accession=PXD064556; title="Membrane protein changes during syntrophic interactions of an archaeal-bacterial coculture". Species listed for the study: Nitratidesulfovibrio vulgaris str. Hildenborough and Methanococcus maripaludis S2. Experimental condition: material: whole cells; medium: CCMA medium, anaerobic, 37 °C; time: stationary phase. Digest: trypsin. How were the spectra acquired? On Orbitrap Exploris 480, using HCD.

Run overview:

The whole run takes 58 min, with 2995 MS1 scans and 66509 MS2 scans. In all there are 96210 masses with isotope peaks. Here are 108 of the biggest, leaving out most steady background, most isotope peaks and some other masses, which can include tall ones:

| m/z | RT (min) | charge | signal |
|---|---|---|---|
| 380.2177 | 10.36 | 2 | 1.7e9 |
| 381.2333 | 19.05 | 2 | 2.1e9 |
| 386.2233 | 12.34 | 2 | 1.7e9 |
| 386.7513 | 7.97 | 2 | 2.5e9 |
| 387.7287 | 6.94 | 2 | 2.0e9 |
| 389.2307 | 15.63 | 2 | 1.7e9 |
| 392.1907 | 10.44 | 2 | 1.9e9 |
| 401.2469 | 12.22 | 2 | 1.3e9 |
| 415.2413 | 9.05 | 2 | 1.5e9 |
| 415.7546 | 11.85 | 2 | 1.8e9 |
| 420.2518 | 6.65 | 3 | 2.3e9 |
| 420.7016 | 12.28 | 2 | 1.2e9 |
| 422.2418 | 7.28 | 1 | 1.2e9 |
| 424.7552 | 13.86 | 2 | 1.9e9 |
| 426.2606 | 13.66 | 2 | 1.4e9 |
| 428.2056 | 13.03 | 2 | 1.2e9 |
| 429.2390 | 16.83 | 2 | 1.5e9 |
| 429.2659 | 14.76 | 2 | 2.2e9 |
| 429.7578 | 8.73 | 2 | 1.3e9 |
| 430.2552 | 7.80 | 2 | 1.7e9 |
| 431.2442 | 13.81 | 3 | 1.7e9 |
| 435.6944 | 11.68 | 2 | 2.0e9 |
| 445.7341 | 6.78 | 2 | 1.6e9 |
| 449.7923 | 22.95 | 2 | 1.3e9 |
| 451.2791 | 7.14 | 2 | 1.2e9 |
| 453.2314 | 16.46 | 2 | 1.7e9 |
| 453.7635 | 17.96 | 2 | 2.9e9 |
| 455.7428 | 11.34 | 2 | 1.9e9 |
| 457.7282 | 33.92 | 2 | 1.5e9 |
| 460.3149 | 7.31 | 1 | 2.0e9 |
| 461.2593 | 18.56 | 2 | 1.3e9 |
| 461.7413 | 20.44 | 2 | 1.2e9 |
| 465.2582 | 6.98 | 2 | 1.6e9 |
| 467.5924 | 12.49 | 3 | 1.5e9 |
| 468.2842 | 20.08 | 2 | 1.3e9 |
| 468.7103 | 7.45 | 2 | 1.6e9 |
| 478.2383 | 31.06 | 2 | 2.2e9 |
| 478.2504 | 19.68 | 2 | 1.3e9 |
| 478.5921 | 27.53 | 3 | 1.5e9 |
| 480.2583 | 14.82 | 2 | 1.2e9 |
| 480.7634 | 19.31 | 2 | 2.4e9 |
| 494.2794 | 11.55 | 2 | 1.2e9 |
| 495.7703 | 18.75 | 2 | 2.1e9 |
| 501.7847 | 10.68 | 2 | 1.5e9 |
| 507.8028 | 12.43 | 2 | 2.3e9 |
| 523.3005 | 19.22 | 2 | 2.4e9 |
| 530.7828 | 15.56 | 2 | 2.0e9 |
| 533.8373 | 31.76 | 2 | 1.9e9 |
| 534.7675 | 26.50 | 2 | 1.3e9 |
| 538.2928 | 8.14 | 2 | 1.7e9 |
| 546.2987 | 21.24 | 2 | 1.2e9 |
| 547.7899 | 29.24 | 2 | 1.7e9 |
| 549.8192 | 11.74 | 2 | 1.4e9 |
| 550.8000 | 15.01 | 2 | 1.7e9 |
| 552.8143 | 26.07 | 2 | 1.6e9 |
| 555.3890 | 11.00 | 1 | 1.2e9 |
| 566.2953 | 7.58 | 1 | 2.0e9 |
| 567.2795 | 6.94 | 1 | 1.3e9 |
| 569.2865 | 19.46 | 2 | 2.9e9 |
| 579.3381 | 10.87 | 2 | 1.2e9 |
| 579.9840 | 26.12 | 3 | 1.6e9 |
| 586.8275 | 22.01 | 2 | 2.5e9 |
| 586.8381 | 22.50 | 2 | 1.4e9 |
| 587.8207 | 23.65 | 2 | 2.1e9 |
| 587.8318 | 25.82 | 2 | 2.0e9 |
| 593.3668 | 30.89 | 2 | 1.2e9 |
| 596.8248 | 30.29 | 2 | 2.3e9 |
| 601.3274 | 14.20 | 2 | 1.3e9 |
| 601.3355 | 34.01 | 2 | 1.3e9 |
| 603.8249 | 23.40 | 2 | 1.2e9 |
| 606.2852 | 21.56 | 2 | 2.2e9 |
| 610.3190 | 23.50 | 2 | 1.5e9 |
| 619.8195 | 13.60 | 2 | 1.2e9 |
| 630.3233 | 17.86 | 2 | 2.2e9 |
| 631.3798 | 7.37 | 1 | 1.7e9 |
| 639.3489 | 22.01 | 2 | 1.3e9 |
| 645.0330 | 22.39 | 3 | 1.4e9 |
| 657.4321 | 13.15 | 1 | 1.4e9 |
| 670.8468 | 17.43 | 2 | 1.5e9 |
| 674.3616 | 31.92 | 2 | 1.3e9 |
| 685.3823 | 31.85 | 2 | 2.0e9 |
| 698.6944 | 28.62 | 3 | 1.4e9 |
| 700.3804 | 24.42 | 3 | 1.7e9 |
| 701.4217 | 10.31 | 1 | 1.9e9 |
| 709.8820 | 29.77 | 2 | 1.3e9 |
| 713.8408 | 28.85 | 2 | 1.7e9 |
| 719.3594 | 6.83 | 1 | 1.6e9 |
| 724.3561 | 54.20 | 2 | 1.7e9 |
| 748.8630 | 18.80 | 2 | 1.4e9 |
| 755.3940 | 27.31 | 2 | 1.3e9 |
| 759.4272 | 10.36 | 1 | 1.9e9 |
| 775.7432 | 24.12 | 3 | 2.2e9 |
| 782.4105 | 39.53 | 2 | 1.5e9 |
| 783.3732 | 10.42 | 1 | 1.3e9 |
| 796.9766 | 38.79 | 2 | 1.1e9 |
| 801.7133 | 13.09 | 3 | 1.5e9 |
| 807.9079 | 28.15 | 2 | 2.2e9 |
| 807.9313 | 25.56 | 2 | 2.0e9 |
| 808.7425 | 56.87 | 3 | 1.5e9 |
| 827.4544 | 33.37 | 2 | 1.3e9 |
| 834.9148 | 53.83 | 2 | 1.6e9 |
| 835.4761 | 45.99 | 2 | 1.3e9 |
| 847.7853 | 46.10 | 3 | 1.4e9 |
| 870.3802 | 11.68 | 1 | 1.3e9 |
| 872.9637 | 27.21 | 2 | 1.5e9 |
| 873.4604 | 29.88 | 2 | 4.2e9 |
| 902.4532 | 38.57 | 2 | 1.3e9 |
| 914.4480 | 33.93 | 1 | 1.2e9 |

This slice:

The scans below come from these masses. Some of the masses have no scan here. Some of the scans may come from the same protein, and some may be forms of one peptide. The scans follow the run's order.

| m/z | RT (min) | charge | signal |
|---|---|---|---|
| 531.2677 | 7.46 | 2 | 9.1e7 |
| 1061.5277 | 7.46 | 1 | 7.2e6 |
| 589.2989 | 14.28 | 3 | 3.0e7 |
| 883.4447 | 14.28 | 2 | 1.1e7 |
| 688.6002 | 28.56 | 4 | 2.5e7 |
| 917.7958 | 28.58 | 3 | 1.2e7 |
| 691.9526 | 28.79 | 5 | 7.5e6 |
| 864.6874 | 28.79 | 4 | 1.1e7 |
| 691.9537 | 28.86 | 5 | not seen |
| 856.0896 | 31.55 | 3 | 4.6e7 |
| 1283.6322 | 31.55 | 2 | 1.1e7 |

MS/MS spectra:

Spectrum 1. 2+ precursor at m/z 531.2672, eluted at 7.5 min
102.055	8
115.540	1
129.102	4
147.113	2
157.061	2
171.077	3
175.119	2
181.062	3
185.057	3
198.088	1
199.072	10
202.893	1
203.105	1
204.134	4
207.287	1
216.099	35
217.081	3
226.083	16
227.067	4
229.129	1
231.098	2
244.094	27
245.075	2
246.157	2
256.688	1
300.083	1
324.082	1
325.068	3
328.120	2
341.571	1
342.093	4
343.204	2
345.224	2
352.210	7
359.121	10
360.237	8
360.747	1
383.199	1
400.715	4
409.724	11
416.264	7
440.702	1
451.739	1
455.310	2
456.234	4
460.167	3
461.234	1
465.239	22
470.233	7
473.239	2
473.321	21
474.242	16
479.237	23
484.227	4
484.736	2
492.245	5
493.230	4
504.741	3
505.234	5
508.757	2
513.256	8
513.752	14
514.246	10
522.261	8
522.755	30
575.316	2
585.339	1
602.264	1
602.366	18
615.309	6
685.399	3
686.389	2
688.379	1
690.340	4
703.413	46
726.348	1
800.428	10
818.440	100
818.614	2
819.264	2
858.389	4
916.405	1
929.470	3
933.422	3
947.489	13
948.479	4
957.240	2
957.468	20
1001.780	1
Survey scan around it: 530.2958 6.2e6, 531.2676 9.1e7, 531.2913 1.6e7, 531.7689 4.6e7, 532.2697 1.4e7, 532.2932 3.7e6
Proposed peptide: NEDTELRGK [high, 99%]
Protein: Amino acid ABC transporter, periplasmic amino acid-binding protein (DVU_0386, Q72F29, Nitratidesulfovibrio vulgaris)
Annotated peaks: imm E (102.06) | y1-H2O (129.10) | y1 (147.11) | int DT-H2O (199.07) | int TE-CO (203.11) | y2 (204.13) | a2 (216.10) | int DT (217.08) | b2-H2O (226.08) | b2-NH3 (227.07) | int TE (231.10) | b2 (244.09) | b3-NH3 (342.09) | y6^2+ (352.21) | b3 (359.12) | y3 (360.24) | y7-H2O^2+ (400.72) | y7^2+ (409.72) | y4-H2O (455.31) | b4 (460.17) | y8-H2O^2+ (465.24) | y4 (473.32) | y8^2+ (474.24) | p-H2O^2+ (522.26) | p-NH3^2+ (522.76) | y5-NH3 (585.34) | y5 (602.37) | y6-H2O (685.40) | y6-NH3 (686.39) | y6 (703.41) | y7-H2O (800.43) | y7 (818.44) | y8-H2O (929.47) | y8 (947.49)

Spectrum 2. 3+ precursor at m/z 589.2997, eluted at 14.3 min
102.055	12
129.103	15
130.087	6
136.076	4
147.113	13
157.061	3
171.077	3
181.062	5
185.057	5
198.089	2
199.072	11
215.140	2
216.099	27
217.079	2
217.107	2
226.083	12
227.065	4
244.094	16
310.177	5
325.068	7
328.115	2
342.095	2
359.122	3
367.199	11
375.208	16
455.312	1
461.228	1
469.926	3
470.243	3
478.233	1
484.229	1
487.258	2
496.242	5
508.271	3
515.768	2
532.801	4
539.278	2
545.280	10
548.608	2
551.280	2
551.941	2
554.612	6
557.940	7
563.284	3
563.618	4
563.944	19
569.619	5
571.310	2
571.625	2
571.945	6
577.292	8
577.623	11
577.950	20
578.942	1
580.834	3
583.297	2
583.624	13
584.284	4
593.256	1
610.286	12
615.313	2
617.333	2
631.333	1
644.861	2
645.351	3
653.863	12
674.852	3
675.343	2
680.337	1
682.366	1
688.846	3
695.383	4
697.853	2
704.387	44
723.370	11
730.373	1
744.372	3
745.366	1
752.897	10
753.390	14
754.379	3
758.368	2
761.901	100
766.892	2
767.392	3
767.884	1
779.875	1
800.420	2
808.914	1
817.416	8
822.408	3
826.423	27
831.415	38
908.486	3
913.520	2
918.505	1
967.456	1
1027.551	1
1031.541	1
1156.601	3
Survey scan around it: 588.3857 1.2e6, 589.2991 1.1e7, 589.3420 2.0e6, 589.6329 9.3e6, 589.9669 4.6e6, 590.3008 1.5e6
Against scan 1, the neutral mass is about 704.36 Da heavier. Shared peaks include scan 1's b2, b3 and y1. Shifted by that mass, divided by the ion's charge: scan 1's y2 to 908.49 (y8 here), y6^2+ to 704.39 (y12^2+ here), y7^2+ to 761.90 (y13^2+ here), y8^2+ to 826.42 (y14^2+ here).
Proposed peptide: NEDTELRGKINEGYK [high, 99%]
Protein: Amino acid ABC transporter, periplasmic amino acid-binding protein (DVU_0386, Q72F29, Nitratidesulfovibrio vulgaris)
Annotated peaks: imm E (102.06) | y1-H2O (129.10) | y1-NH3 (130.09) | imm Y (136.08) | y1 (147.11) | a2 (216.10) | b2-H2O (226.08) | b2-NH3 (227.07) | b2 (244.09) | y2 (310.18) | b3-NH3 (342.10) | b3 (359.12) | y3 (367.20) | int LRGK (455.31) | y12^3+ (469.93) | y4-H2O (478.23) | y4 (496.24) | y13^3+ (508.27) | y9^2+ (532.80) | y14^3+ (551.28) | p-H2O^3+ (583.30) | p-NH3^3+ (583.62) | y5-NH3 (593.26) | y5 (610.29) | y11-H2O^2+ (644.86) | y11-NH3^2+ (645.35) | y11^2+ (653.86) | y12-H2O^2+ (695.38) | y12^2+ (704.39) | y6 (723.37) | y13-H2O^2+ (752.90) | y13-NH3^2+ (753.39) | y13^2+ (761.90) | y14-H2O^2+ (817.42) | y14^2+ (826.42) | y8 (908.49) | b10 (1156.60)

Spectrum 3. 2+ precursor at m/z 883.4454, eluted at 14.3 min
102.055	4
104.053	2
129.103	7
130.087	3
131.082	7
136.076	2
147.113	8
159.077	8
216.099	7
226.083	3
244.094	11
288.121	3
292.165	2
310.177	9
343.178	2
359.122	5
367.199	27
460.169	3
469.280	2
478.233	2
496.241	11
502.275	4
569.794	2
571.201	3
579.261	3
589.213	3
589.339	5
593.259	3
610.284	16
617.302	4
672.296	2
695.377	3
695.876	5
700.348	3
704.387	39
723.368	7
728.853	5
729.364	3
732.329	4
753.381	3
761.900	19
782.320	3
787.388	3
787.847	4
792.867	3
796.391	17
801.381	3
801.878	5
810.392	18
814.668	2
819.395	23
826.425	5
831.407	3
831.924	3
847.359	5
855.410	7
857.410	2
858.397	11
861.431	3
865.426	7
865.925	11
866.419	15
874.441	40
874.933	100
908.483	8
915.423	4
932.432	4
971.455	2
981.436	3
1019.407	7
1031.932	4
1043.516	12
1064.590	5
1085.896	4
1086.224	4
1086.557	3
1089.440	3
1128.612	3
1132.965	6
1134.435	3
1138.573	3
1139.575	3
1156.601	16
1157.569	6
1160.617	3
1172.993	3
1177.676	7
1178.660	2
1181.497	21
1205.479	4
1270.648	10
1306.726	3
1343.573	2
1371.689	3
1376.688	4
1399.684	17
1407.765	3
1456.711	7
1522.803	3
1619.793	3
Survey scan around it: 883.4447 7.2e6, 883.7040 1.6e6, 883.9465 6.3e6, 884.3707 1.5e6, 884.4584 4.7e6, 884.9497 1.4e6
The same neutral mass as scan 2, in a different charge state and at about the same time. The peaks in common include scan 2's y3, y4, y5, y6, y8, y12^2+, y13^2+ and y14^2+.
Proposed peptide: NEDTELRGKINEGYK [high, 99%]
Protein: Amino acid ABC transporter, periplasmic amino acid-binding protein (DVU_0386, Q72F29, Nitratidesulfovibrio vulgaris)
Annotated peaks: imm E (102.06) | y1-H2O (129.10) | y1-NH3 (130.09) | imm Y (136.08) | y1 (147.11) | a2 (216.10) | b2-H2O (226.08) | b2 (244.09) | y2-H2O (292.17) | y2 (310.18) | b3 (359.12) | y3 (367.20) | b4 (460.17) | y4-H2O (478.23) | y4 (496.24) | b10-H2O^2+ (569.79) | b5-H2O (571.20) | b5 (589.21) | y10^2+ (589.34) | y5-NH3 (593.26) | y5 (610.28) | y12-H2O^2+ (695.38) | y12-NH3^2+ (695.88) | b12^2+ (700.35) | y12^2+ (704.39) | y6 (723.37) | b13^2+ (728.85) | y13-NH3^2+ (753.38) | y13^2+ (761.90) | b14-H2O^2+ (801.38) | b14-NH3^2+ (801.88) | b14^2+ (810.39) | y14^2+ (826.43) | b7 (858.40) | p-H2O^2+ (874.44) | p-NH3^2+ (874.93) | y8 (908.48) | b8 (915.42) | b9 (1043.52) | y9 (1064.59) | a10 (1128.61) | b10-NH3 (1139.58) | b10 (1156.60) | y10 (1177.68) | b11 (1270.65) | y11 (1306.73) | a12 (1371.69) | b12 (1399.68) | y12 (1407.77) | b13 (1456.71) | y13 (1522.80) | b14 (1619.79)
Likely co-fragmented peptide: SAEPSDTVERADADADGDDDDAQQR, charge 3, m/z 883.70; its peaks: b2 (159.08) | b3 (288.12) | y4 (502.28) | y5 (617.30) | y6 (732.33) | y7 (847.36) | y9 (1019.41) | y10 (1134.44) | y11 (1205.48)

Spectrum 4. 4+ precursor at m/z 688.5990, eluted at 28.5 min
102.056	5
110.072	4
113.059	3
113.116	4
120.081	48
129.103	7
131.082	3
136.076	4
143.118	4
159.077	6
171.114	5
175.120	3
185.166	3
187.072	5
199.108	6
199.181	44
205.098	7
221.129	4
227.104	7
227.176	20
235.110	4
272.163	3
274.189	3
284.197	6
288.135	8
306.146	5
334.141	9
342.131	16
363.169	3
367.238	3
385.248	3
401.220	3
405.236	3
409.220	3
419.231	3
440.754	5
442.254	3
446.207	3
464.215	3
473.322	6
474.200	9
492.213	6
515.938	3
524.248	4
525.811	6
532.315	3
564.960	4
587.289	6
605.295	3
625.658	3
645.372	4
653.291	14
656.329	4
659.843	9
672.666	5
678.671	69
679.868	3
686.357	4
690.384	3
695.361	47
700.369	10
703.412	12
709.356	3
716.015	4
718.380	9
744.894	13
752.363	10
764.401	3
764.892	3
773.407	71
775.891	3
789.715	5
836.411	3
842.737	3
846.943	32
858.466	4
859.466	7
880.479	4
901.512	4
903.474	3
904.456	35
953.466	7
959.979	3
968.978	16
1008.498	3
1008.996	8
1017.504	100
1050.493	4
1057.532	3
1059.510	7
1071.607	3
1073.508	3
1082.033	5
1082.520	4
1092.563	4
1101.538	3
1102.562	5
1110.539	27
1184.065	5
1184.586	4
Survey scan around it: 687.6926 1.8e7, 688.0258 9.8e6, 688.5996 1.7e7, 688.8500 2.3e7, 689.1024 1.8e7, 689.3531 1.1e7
Proposed peptide: ILGTFGEPEDFGVATRNEDTELRGK [high, 99%]
Protein: Amino acid ABC transporter, periplasmic amino acid-binding protein (DVU_0386, Q72F29, Nitratidesulfovibrio vulgaris)
Annotated peaks: imm E (102.06) | imm F (120.08) | y1-H2O (129.10) | int GT-CO (131.08) | int LG-CO (143.12) | int GT (159.08) | int LG (171.11) | int GE (187.07) | int EP-CO (199.11) | a2 (199.18) | int FG (205.10) | int EP (227.10) | b2 (227.18) | int LGT (272.16) | b3 (284.20) | int GTF-H2O (288.14) | int GTF (306.15) | int FGE (334.14) | int PED (342.13) | int GTFG (363.17) | b4-H2O (367.24) | b4 (385.25) | int LGTF (419.23) | y4 (473.32) | y14^3+ (515.94) | b5 (532.32) | y15^3+ (564.96) | y11^2+ (659.84) | y18^3+ (678.67) | y12-H2O^2+ (686.36) | a7 (690.38) | y12^2+ (695.36) | b7-H2O (700.37) | y6 (703.41) | b7 (718.38) | y13^2+ (744.89) | y14-H2O^2+ (764.40) | y14-NH3^2+ (764.89) | y14^2+ (773.41) | y21^3+ (789.72) | y15^2+ (846.94) | y16^2+ (904.46) | y17-H2O^2+ (959.98) | y17^2+ (968.98) | y18-H2O^2+ (1008.50) | y18-NH3^2+ (1009.00) | y18^2+ (1017.50) | b10 (1059.51) | y19-NH3^2+ (1073.51) | y19^2+ (1082.03) | y20-H2O^2+ (1101.54) | y20^2+ (1110.54) | y21^2+ (1184.07)

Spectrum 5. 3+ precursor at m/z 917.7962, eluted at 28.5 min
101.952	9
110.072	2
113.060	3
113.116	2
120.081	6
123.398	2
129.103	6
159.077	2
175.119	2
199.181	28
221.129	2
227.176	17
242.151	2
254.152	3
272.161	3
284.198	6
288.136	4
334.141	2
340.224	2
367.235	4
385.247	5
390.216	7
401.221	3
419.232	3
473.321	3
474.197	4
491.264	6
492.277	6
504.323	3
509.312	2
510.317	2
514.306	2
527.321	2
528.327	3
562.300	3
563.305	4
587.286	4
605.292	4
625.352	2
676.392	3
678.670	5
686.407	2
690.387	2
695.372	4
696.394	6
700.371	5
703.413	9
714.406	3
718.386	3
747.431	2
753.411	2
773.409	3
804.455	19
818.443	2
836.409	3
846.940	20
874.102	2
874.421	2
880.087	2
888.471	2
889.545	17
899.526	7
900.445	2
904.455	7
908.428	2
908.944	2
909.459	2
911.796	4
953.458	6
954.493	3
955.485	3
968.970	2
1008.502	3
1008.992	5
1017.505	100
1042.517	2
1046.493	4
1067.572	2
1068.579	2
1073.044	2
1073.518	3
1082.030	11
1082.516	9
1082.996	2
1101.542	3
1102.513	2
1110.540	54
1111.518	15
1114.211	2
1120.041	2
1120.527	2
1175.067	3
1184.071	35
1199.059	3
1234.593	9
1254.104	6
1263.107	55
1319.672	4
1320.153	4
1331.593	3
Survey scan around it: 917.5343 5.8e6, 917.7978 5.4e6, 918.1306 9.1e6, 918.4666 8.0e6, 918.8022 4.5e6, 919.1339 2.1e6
Same neutral mass as scan 4, at another charge and at about the same time. The peaks in common include that scan's y14^2+, y15^2+, y16^2+, y17^2+, y18^2+, y19^2+, y20^2+ and y21^2+.
Proposed peptide: ILGTFGEPEDFGVATRNEDTELRGK [high, 99%]
Protein: Amino acid ABC transporter, periplasmic amino acid-binding protein (DVU_0386, Q72F29, Nitratidesulfovibrio vulgaris)
Annotated peaks: imm F (120.08) | y1-H2O (129.10) | int GT (159.08) | a2 (199.18) | b2 (227.18) | int LGT-H2O (254.15) | int LGT (272.16) | b3 (284.20) | int FGE (334.14) | b4-H2O (367.24) | b4 (385.25) | int LGTF (419.23) | y4 (473.32) | b5-H2O (514.31) | a7 (690.39) | b7-H2O (700.37) | y6 (703.41) | b7 (718.39) | y14^2+ (773.41) | y7 (818.44) | y15^2+ (846.94) | y16^2+ (904.46) | p-H2O^3+ (911.80) | y17^2+ (968.97) | y18-H2O^2+ (1008.50) | y18-NH3^2+ (1008.99) | y18^2+ (1017.51) | y19-NH3^2+ (1073.52) | y19^2+ (1082.03) | y20-H2O^2+ (1101.54) | y20^2+ (1110.54) | y21-H2O^2+ (1175.07) | y21^2+ (1184.07) | y22^2+ (1234.59) | y23-H2O^2+ (1254.10) | y23^2+ (1263.11)

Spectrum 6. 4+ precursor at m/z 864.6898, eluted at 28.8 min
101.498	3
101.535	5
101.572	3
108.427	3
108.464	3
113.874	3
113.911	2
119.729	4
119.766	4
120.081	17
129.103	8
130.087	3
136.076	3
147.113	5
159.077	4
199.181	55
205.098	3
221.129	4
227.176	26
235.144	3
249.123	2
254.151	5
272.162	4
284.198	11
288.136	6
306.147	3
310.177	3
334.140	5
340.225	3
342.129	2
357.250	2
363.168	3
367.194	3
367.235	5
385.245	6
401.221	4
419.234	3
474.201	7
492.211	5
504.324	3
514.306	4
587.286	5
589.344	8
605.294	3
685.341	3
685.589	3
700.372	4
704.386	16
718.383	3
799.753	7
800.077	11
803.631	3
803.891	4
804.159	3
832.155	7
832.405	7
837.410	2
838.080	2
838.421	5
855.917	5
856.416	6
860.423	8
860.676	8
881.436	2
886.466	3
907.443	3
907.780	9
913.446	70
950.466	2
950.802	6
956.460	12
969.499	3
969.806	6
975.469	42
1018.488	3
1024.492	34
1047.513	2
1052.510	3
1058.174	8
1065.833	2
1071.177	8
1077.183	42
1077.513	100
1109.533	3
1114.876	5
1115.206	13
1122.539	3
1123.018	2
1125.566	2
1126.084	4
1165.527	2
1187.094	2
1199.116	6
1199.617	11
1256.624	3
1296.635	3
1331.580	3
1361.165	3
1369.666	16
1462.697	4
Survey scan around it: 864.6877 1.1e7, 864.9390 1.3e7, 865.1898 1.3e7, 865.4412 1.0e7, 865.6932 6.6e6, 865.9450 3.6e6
Compared with scan 4, the neutral mass is about 704.36 Da heavier. The peaks in common include that scan's b2, b3, b4 and b7. Shifted by that mass, divided by the ion's charge: that scan's y14^2+ to 1125.57 (y20^2+ here), y15^2+ to 1199.12 (y21^2+ here), y15^3+ to 799.75 (y21^3+ here), y16^2+ to 1256.62 (y22^2+ here), y18^2+ to 1369.67 (y24^2+ here).
Proposed peptide: ILGTFGEPEDFGVATRNEDTELRGKINEGYK [high, 99%]
Protein: Amino acid ABC transporter, periplasmic amino acid-binding protein (DVU_0386, Q72F29, Nitratidesulfovibrio vulgaris)
Annotated peaks: imm F (120.08) | y1-H2O (129.10) | y1-NH3 (130.09) | imm Y (136.08) | y1 (147.11) | int GT (159.08) | a2 (199.18) | int FG (205.10) | int TF-CO (221.13) | b2 (227.18) | int TF (249.12) | int LGT-H2O (254.15) | int LGT (272.16) | b3 (284.20) | y2 (310.18) | int FGE (334.14) | int PED (342.13) | a4 (357.25) | int GTFG (363.17) | y3 (367.19) | b4-H2O (367.24) | b4 (385.25) | b5-H2O (514.31) | b6 (589.34) | b7-H2O (700.37) | y12^2+ (704.39) | b7 (718.38) | y21^3+ (799.75) | b16-NH3^2+ (837.41) | y22^3+ (838.08) | y22^3+ M+1 (838.42) | p-NH3^4+ (860.42) | p-NH3^4+ M+1 (860.68) | y24^3+ (913.45) | y25^3+ (956.46) | y26^3+ (975.47) | y27^3+ (1024.49) | y18^2+ (1047.51) | y28^3+ (1058.17) | y29^3+ (1077.18) | y29^3+ M+1 (1077.51) | y30^3+ (1114.88) | y30^3+ M+1 (1115.21) | y20^2+ (1125.57) | y21^2+ (1199.12) | y21^2+ M+1 (1199.62) | y22^2+ (1256.62) | y24-NH3^2+ (1361.17) | y24^2+ (1369.67) | y26^2+ (1462.70)

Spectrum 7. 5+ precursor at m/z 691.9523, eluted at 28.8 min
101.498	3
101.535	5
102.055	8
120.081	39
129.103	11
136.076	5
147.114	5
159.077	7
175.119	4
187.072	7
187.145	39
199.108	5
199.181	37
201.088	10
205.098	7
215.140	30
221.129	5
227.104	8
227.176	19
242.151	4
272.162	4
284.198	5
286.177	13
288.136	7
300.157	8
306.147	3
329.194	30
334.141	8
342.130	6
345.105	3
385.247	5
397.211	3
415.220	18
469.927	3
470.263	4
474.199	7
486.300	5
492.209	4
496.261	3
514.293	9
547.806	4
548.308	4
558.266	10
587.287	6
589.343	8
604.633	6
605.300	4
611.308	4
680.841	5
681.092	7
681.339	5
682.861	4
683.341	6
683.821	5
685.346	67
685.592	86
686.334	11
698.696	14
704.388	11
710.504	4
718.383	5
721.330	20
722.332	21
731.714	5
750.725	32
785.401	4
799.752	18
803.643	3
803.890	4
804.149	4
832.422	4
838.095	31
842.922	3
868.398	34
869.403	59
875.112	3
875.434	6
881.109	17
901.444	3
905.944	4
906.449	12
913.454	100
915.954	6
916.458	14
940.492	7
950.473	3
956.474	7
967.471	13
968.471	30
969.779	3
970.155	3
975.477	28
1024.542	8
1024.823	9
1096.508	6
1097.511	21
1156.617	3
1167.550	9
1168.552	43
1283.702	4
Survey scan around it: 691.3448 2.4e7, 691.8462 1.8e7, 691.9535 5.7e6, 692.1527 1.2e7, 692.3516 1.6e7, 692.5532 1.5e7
The same neutral mass as scan 6, at another charge and at about the same time. The peaks in common include that scan's b7, y1, y12^2+, y21^3+, y22^3+, y24^3+, y25^3+ and y26^3+.
Proposed peptide: ILGTFGEPEDFGVATRNEDTELRGKINEGYK [high, 99%]
Protein: Amino acid ABC transporter, periplasmic amino acid-binding protein (DVU_0386, Q72F29, Nitratidesulfovibrio vulgaris)
Annotated peaks: imm E (102.06) | imm F (120.08) | y1-H2O (129.10) | imm Y (136.08) | y1 (147.11) | a2 (199.18) | b2 (227.18) | int LGT (272.16) | b3 (284.20) | int GTF-H2O (288.14) | int GTF (306.15) | int FGE (334.14) | int PED (342.13) | b4 (385.25) | y12^3+ (469.93) | y12^3+ M+1 (470.26) | b6 (589.34) | y18^3+ (698.70) | y12^2+ (704.39) | b7 (718.38) | y19^3+ (731.71) | y20^3+ (750.73) | y21^3+ (799.75) | y22^3+ (838.10) | y23^3+ (881.11) | y24^3+ (913.45) | y25^3+ (956.47) | b18^2+ (967.47) | y26^3+ (975.48)
Likely co-fragmented peptide: TLAEVFYNDPGR, charge 2, m/z 691.34; its peaks: y1 (175.12) | b2 (215.14) | b3 (286.18) | y3 (329.19) | b4 (415.22) | b5 (514.29) | y5 (558.27) | y6 (721.33) | y7 (868.40) | y9 (1096.51) | y10 (1167.55)

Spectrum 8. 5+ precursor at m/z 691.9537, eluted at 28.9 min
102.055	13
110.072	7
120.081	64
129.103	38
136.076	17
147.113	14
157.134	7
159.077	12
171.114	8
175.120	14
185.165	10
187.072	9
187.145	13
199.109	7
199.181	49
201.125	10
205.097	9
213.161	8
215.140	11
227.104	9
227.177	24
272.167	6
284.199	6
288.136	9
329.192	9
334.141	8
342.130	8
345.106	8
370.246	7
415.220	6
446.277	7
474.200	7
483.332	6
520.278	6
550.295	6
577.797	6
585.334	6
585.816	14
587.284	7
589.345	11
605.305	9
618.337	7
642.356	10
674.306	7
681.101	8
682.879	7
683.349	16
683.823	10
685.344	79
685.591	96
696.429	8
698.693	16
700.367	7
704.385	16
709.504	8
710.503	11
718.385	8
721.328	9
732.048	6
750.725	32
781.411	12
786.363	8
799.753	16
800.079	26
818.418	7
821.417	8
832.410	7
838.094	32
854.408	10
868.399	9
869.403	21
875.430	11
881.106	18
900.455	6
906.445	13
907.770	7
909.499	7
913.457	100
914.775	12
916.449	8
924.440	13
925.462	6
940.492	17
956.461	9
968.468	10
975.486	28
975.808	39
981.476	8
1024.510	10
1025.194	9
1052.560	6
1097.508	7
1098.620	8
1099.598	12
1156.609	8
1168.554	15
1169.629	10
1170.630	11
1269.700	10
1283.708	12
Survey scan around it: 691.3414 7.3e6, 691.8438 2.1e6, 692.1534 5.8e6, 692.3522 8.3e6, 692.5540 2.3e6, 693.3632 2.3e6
The same neutral mass as scan 6, in a different charge state and at about the same time. Recurring here: that scan's y1, y12^2+, y21^3+, y22^3+, y24^3+, y25^3+, y26^3+ and y27^3+.
Proposed peptide: ILGTFGEPEDFGVATRNEDTELRGKINEGYK [fairly high, 90%]
Protein: Amino acid ABC transporter, periplasmic amino acid-binding protein (DVU_0386, Q72F29, Nitratidesulfovibrio vulgaris)
Annotated peaks: imm E (102.06) | imm F (120.08) | y1-H2O (129.10) | imm Y (136.08) | y1 (147.11) | a2 (199.18) | b2 (227.18) | b3 (284.20) | int FGE (334.14) | int PED (342.13) | b6 (589.35) | y18^3+ (698.69) | b7-H2O (700.37) | y12^2+ (704.39) | b7 (718.39) | y20^3+ (750.73) | y21^3+ (799.75) | y22^3+ (838.09) | y23^3+ (881.11) | y24^3+ (913.46) | y25^3+ (956.46) | y26^3+ (975.49) | y27^3+ (1024.51)

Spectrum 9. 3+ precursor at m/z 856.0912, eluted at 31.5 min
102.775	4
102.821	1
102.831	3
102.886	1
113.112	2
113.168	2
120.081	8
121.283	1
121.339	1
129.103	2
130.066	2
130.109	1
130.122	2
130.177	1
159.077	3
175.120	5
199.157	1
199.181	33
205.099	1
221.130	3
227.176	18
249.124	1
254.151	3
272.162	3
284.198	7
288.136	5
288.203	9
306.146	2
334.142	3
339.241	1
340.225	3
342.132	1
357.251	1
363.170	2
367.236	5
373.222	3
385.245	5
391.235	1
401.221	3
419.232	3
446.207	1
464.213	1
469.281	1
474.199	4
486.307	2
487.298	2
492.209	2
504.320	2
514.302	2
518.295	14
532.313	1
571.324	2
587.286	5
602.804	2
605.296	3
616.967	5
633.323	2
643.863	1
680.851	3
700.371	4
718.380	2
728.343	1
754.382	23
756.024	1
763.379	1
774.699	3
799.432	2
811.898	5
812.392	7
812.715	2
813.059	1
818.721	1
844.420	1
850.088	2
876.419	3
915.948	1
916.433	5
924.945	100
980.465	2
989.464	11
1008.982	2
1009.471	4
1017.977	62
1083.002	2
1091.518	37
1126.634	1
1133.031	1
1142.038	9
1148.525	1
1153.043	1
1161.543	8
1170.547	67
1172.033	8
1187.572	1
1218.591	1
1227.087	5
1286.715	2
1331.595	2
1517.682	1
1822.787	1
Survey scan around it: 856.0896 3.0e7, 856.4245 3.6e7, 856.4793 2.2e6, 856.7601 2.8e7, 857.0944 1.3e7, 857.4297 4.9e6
Against scan 5, the neutral mass is about 185.12 Da lighter. Shared peaks include scan 5's b2, b3, b4 and b7. Shifted by that mass, divided by the ion's charge: scan 5's y4 to 288.20 (y2 here), y6 to 518.30 (y4 here), y7 to 633.32 (y5 here), y14^2+ to 680.85 (y12^2+ here), y15^2+ to 754.38 (y13^2+ here).
Proposed peptide: ILGTFGEPEDFGVATRNEDTELR [high, 99%]
Protein: Amino acid ABC transporter, periplasmic amino acid-binding protein (DVU_0386, Q72F29, Nitratidesulfovibrio vulgaris)
Annotated peaks: imm F (120.08) | int GT (159.08) | y1 (175.12) | a2 (199.18) | int FG (205.10) | int TF-CO (221.13) | b2 (227.18) | int TF (249.12) | int LGT-H2O (254.15) | int LGT (272.16) | b3 (284.20) | int GTF-H2O (288.14) | y2 (288.20) | int GTF (306.15) | int FGE (334.14) | int PED (342.13) | a4 (357.25) | int GTFG (363.17) | b4-H2O (367.24) | b4 (385.25) | int LGTF (419.23) | a5 (504.32) | b5-H2O (514.30) | y4 (518.30) | b5 (532.31) | b6-H2O (571.32) | y10^2+ (602.80) | y5 (633.32) | y12^2+ (680.85) | b7-H2O (700.37) | b7 (718.38) | y13^2+ (754.38) | y14^2+ (811.90) | p-H2O^3+ (850.09) | y16-NH3^2+ (916.43) | y16^2+ (924.95) | y17-H2O^2+ (980.47) | y17^2+ (989.46) | y18-NH3^2+ (1009.47) | y18^2+ (1017.98) | y19-NH3^2+ (1083.00) | y19^2+ (1091.52) | y20-H2O^2+ (1133.03) | y20^2+ (1142.04) | y21-H2O^2+ (1161.54) | y21^2+ (1170.55) | y10-NH3 (1187.57) | y22^2+ (1227.09)

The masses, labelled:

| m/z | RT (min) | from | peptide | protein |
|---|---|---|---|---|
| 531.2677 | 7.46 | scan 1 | NEDTELRGK | Amino acid ABC transporter, periplasmic amino acid-binding protein (Q72F29) |
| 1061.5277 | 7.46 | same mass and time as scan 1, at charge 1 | NEDTELRGK | Amino acid ABC transporter, periplasmic amino acid-binding protein (Q72F29) |
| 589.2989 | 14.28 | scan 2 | NEDTELRGKINEGYK | Amino acid ABC transporter, periplasmic amino acid-binding protein (Q72F29) |
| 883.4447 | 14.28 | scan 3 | NEDTELRGKINEGYK | Amino acid ABC transporter, periplasmic amino acid-binding protein (Q72F29) |
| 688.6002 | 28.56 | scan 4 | ILGTFGEPEDFGVATRNEDTELRGK | Amino acid ABC transporter, periplasmic amino acid-binding protein (Q72F29) |
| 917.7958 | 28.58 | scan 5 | ILGTFGEPEDFGVATRNEDTELRGK | Amino acid ABC transporter, periplasmic amino acid-binding protein (Q72F29) |
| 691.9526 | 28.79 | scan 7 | ILGTFGEPEDFGVATRNEDTELRGKINEGYK | Amino acid ABC transporter, periplasmic amino acid-binding protein (Q72F29) |
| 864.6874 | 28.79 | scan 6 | ILGTFGEPEDFGVATRNEDTELRGKINEGYK | Amino acid ABC transporter, periplasmic amino acid-binding protein (Q72F29) |
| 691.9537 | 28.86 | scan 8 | ILGTFGEPEDFGVATRNEDTELRGKINEGYK | Amino acid ABC transporter, periplasmic amino acid-binding protein (Q72F29) |
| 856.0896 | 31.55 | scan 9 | ILGTFGEPEDFGVATRNEDTELR | Amino acid ABC transporter, periplasmic amino acid-binding protein (Q72F29) |
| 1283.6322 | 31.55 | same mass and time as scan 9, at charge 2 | ILGTFGEPEDFGVATRNEDTELR | Amino acid ABC transporter, periplasmic amino acid-binding protein (Q72F29) |

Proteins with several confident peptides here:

- Scans 1, 2, 3, 4, 5, 6, 7, 8 and 9: 5 peptides of Amino acid ABC transporter, periplasmic amino acid-binding protein (DVU_0386, Q72F29, Nitratidesulfovibrio vulgaris). These scans cover residues 200-230 of its 249 residues.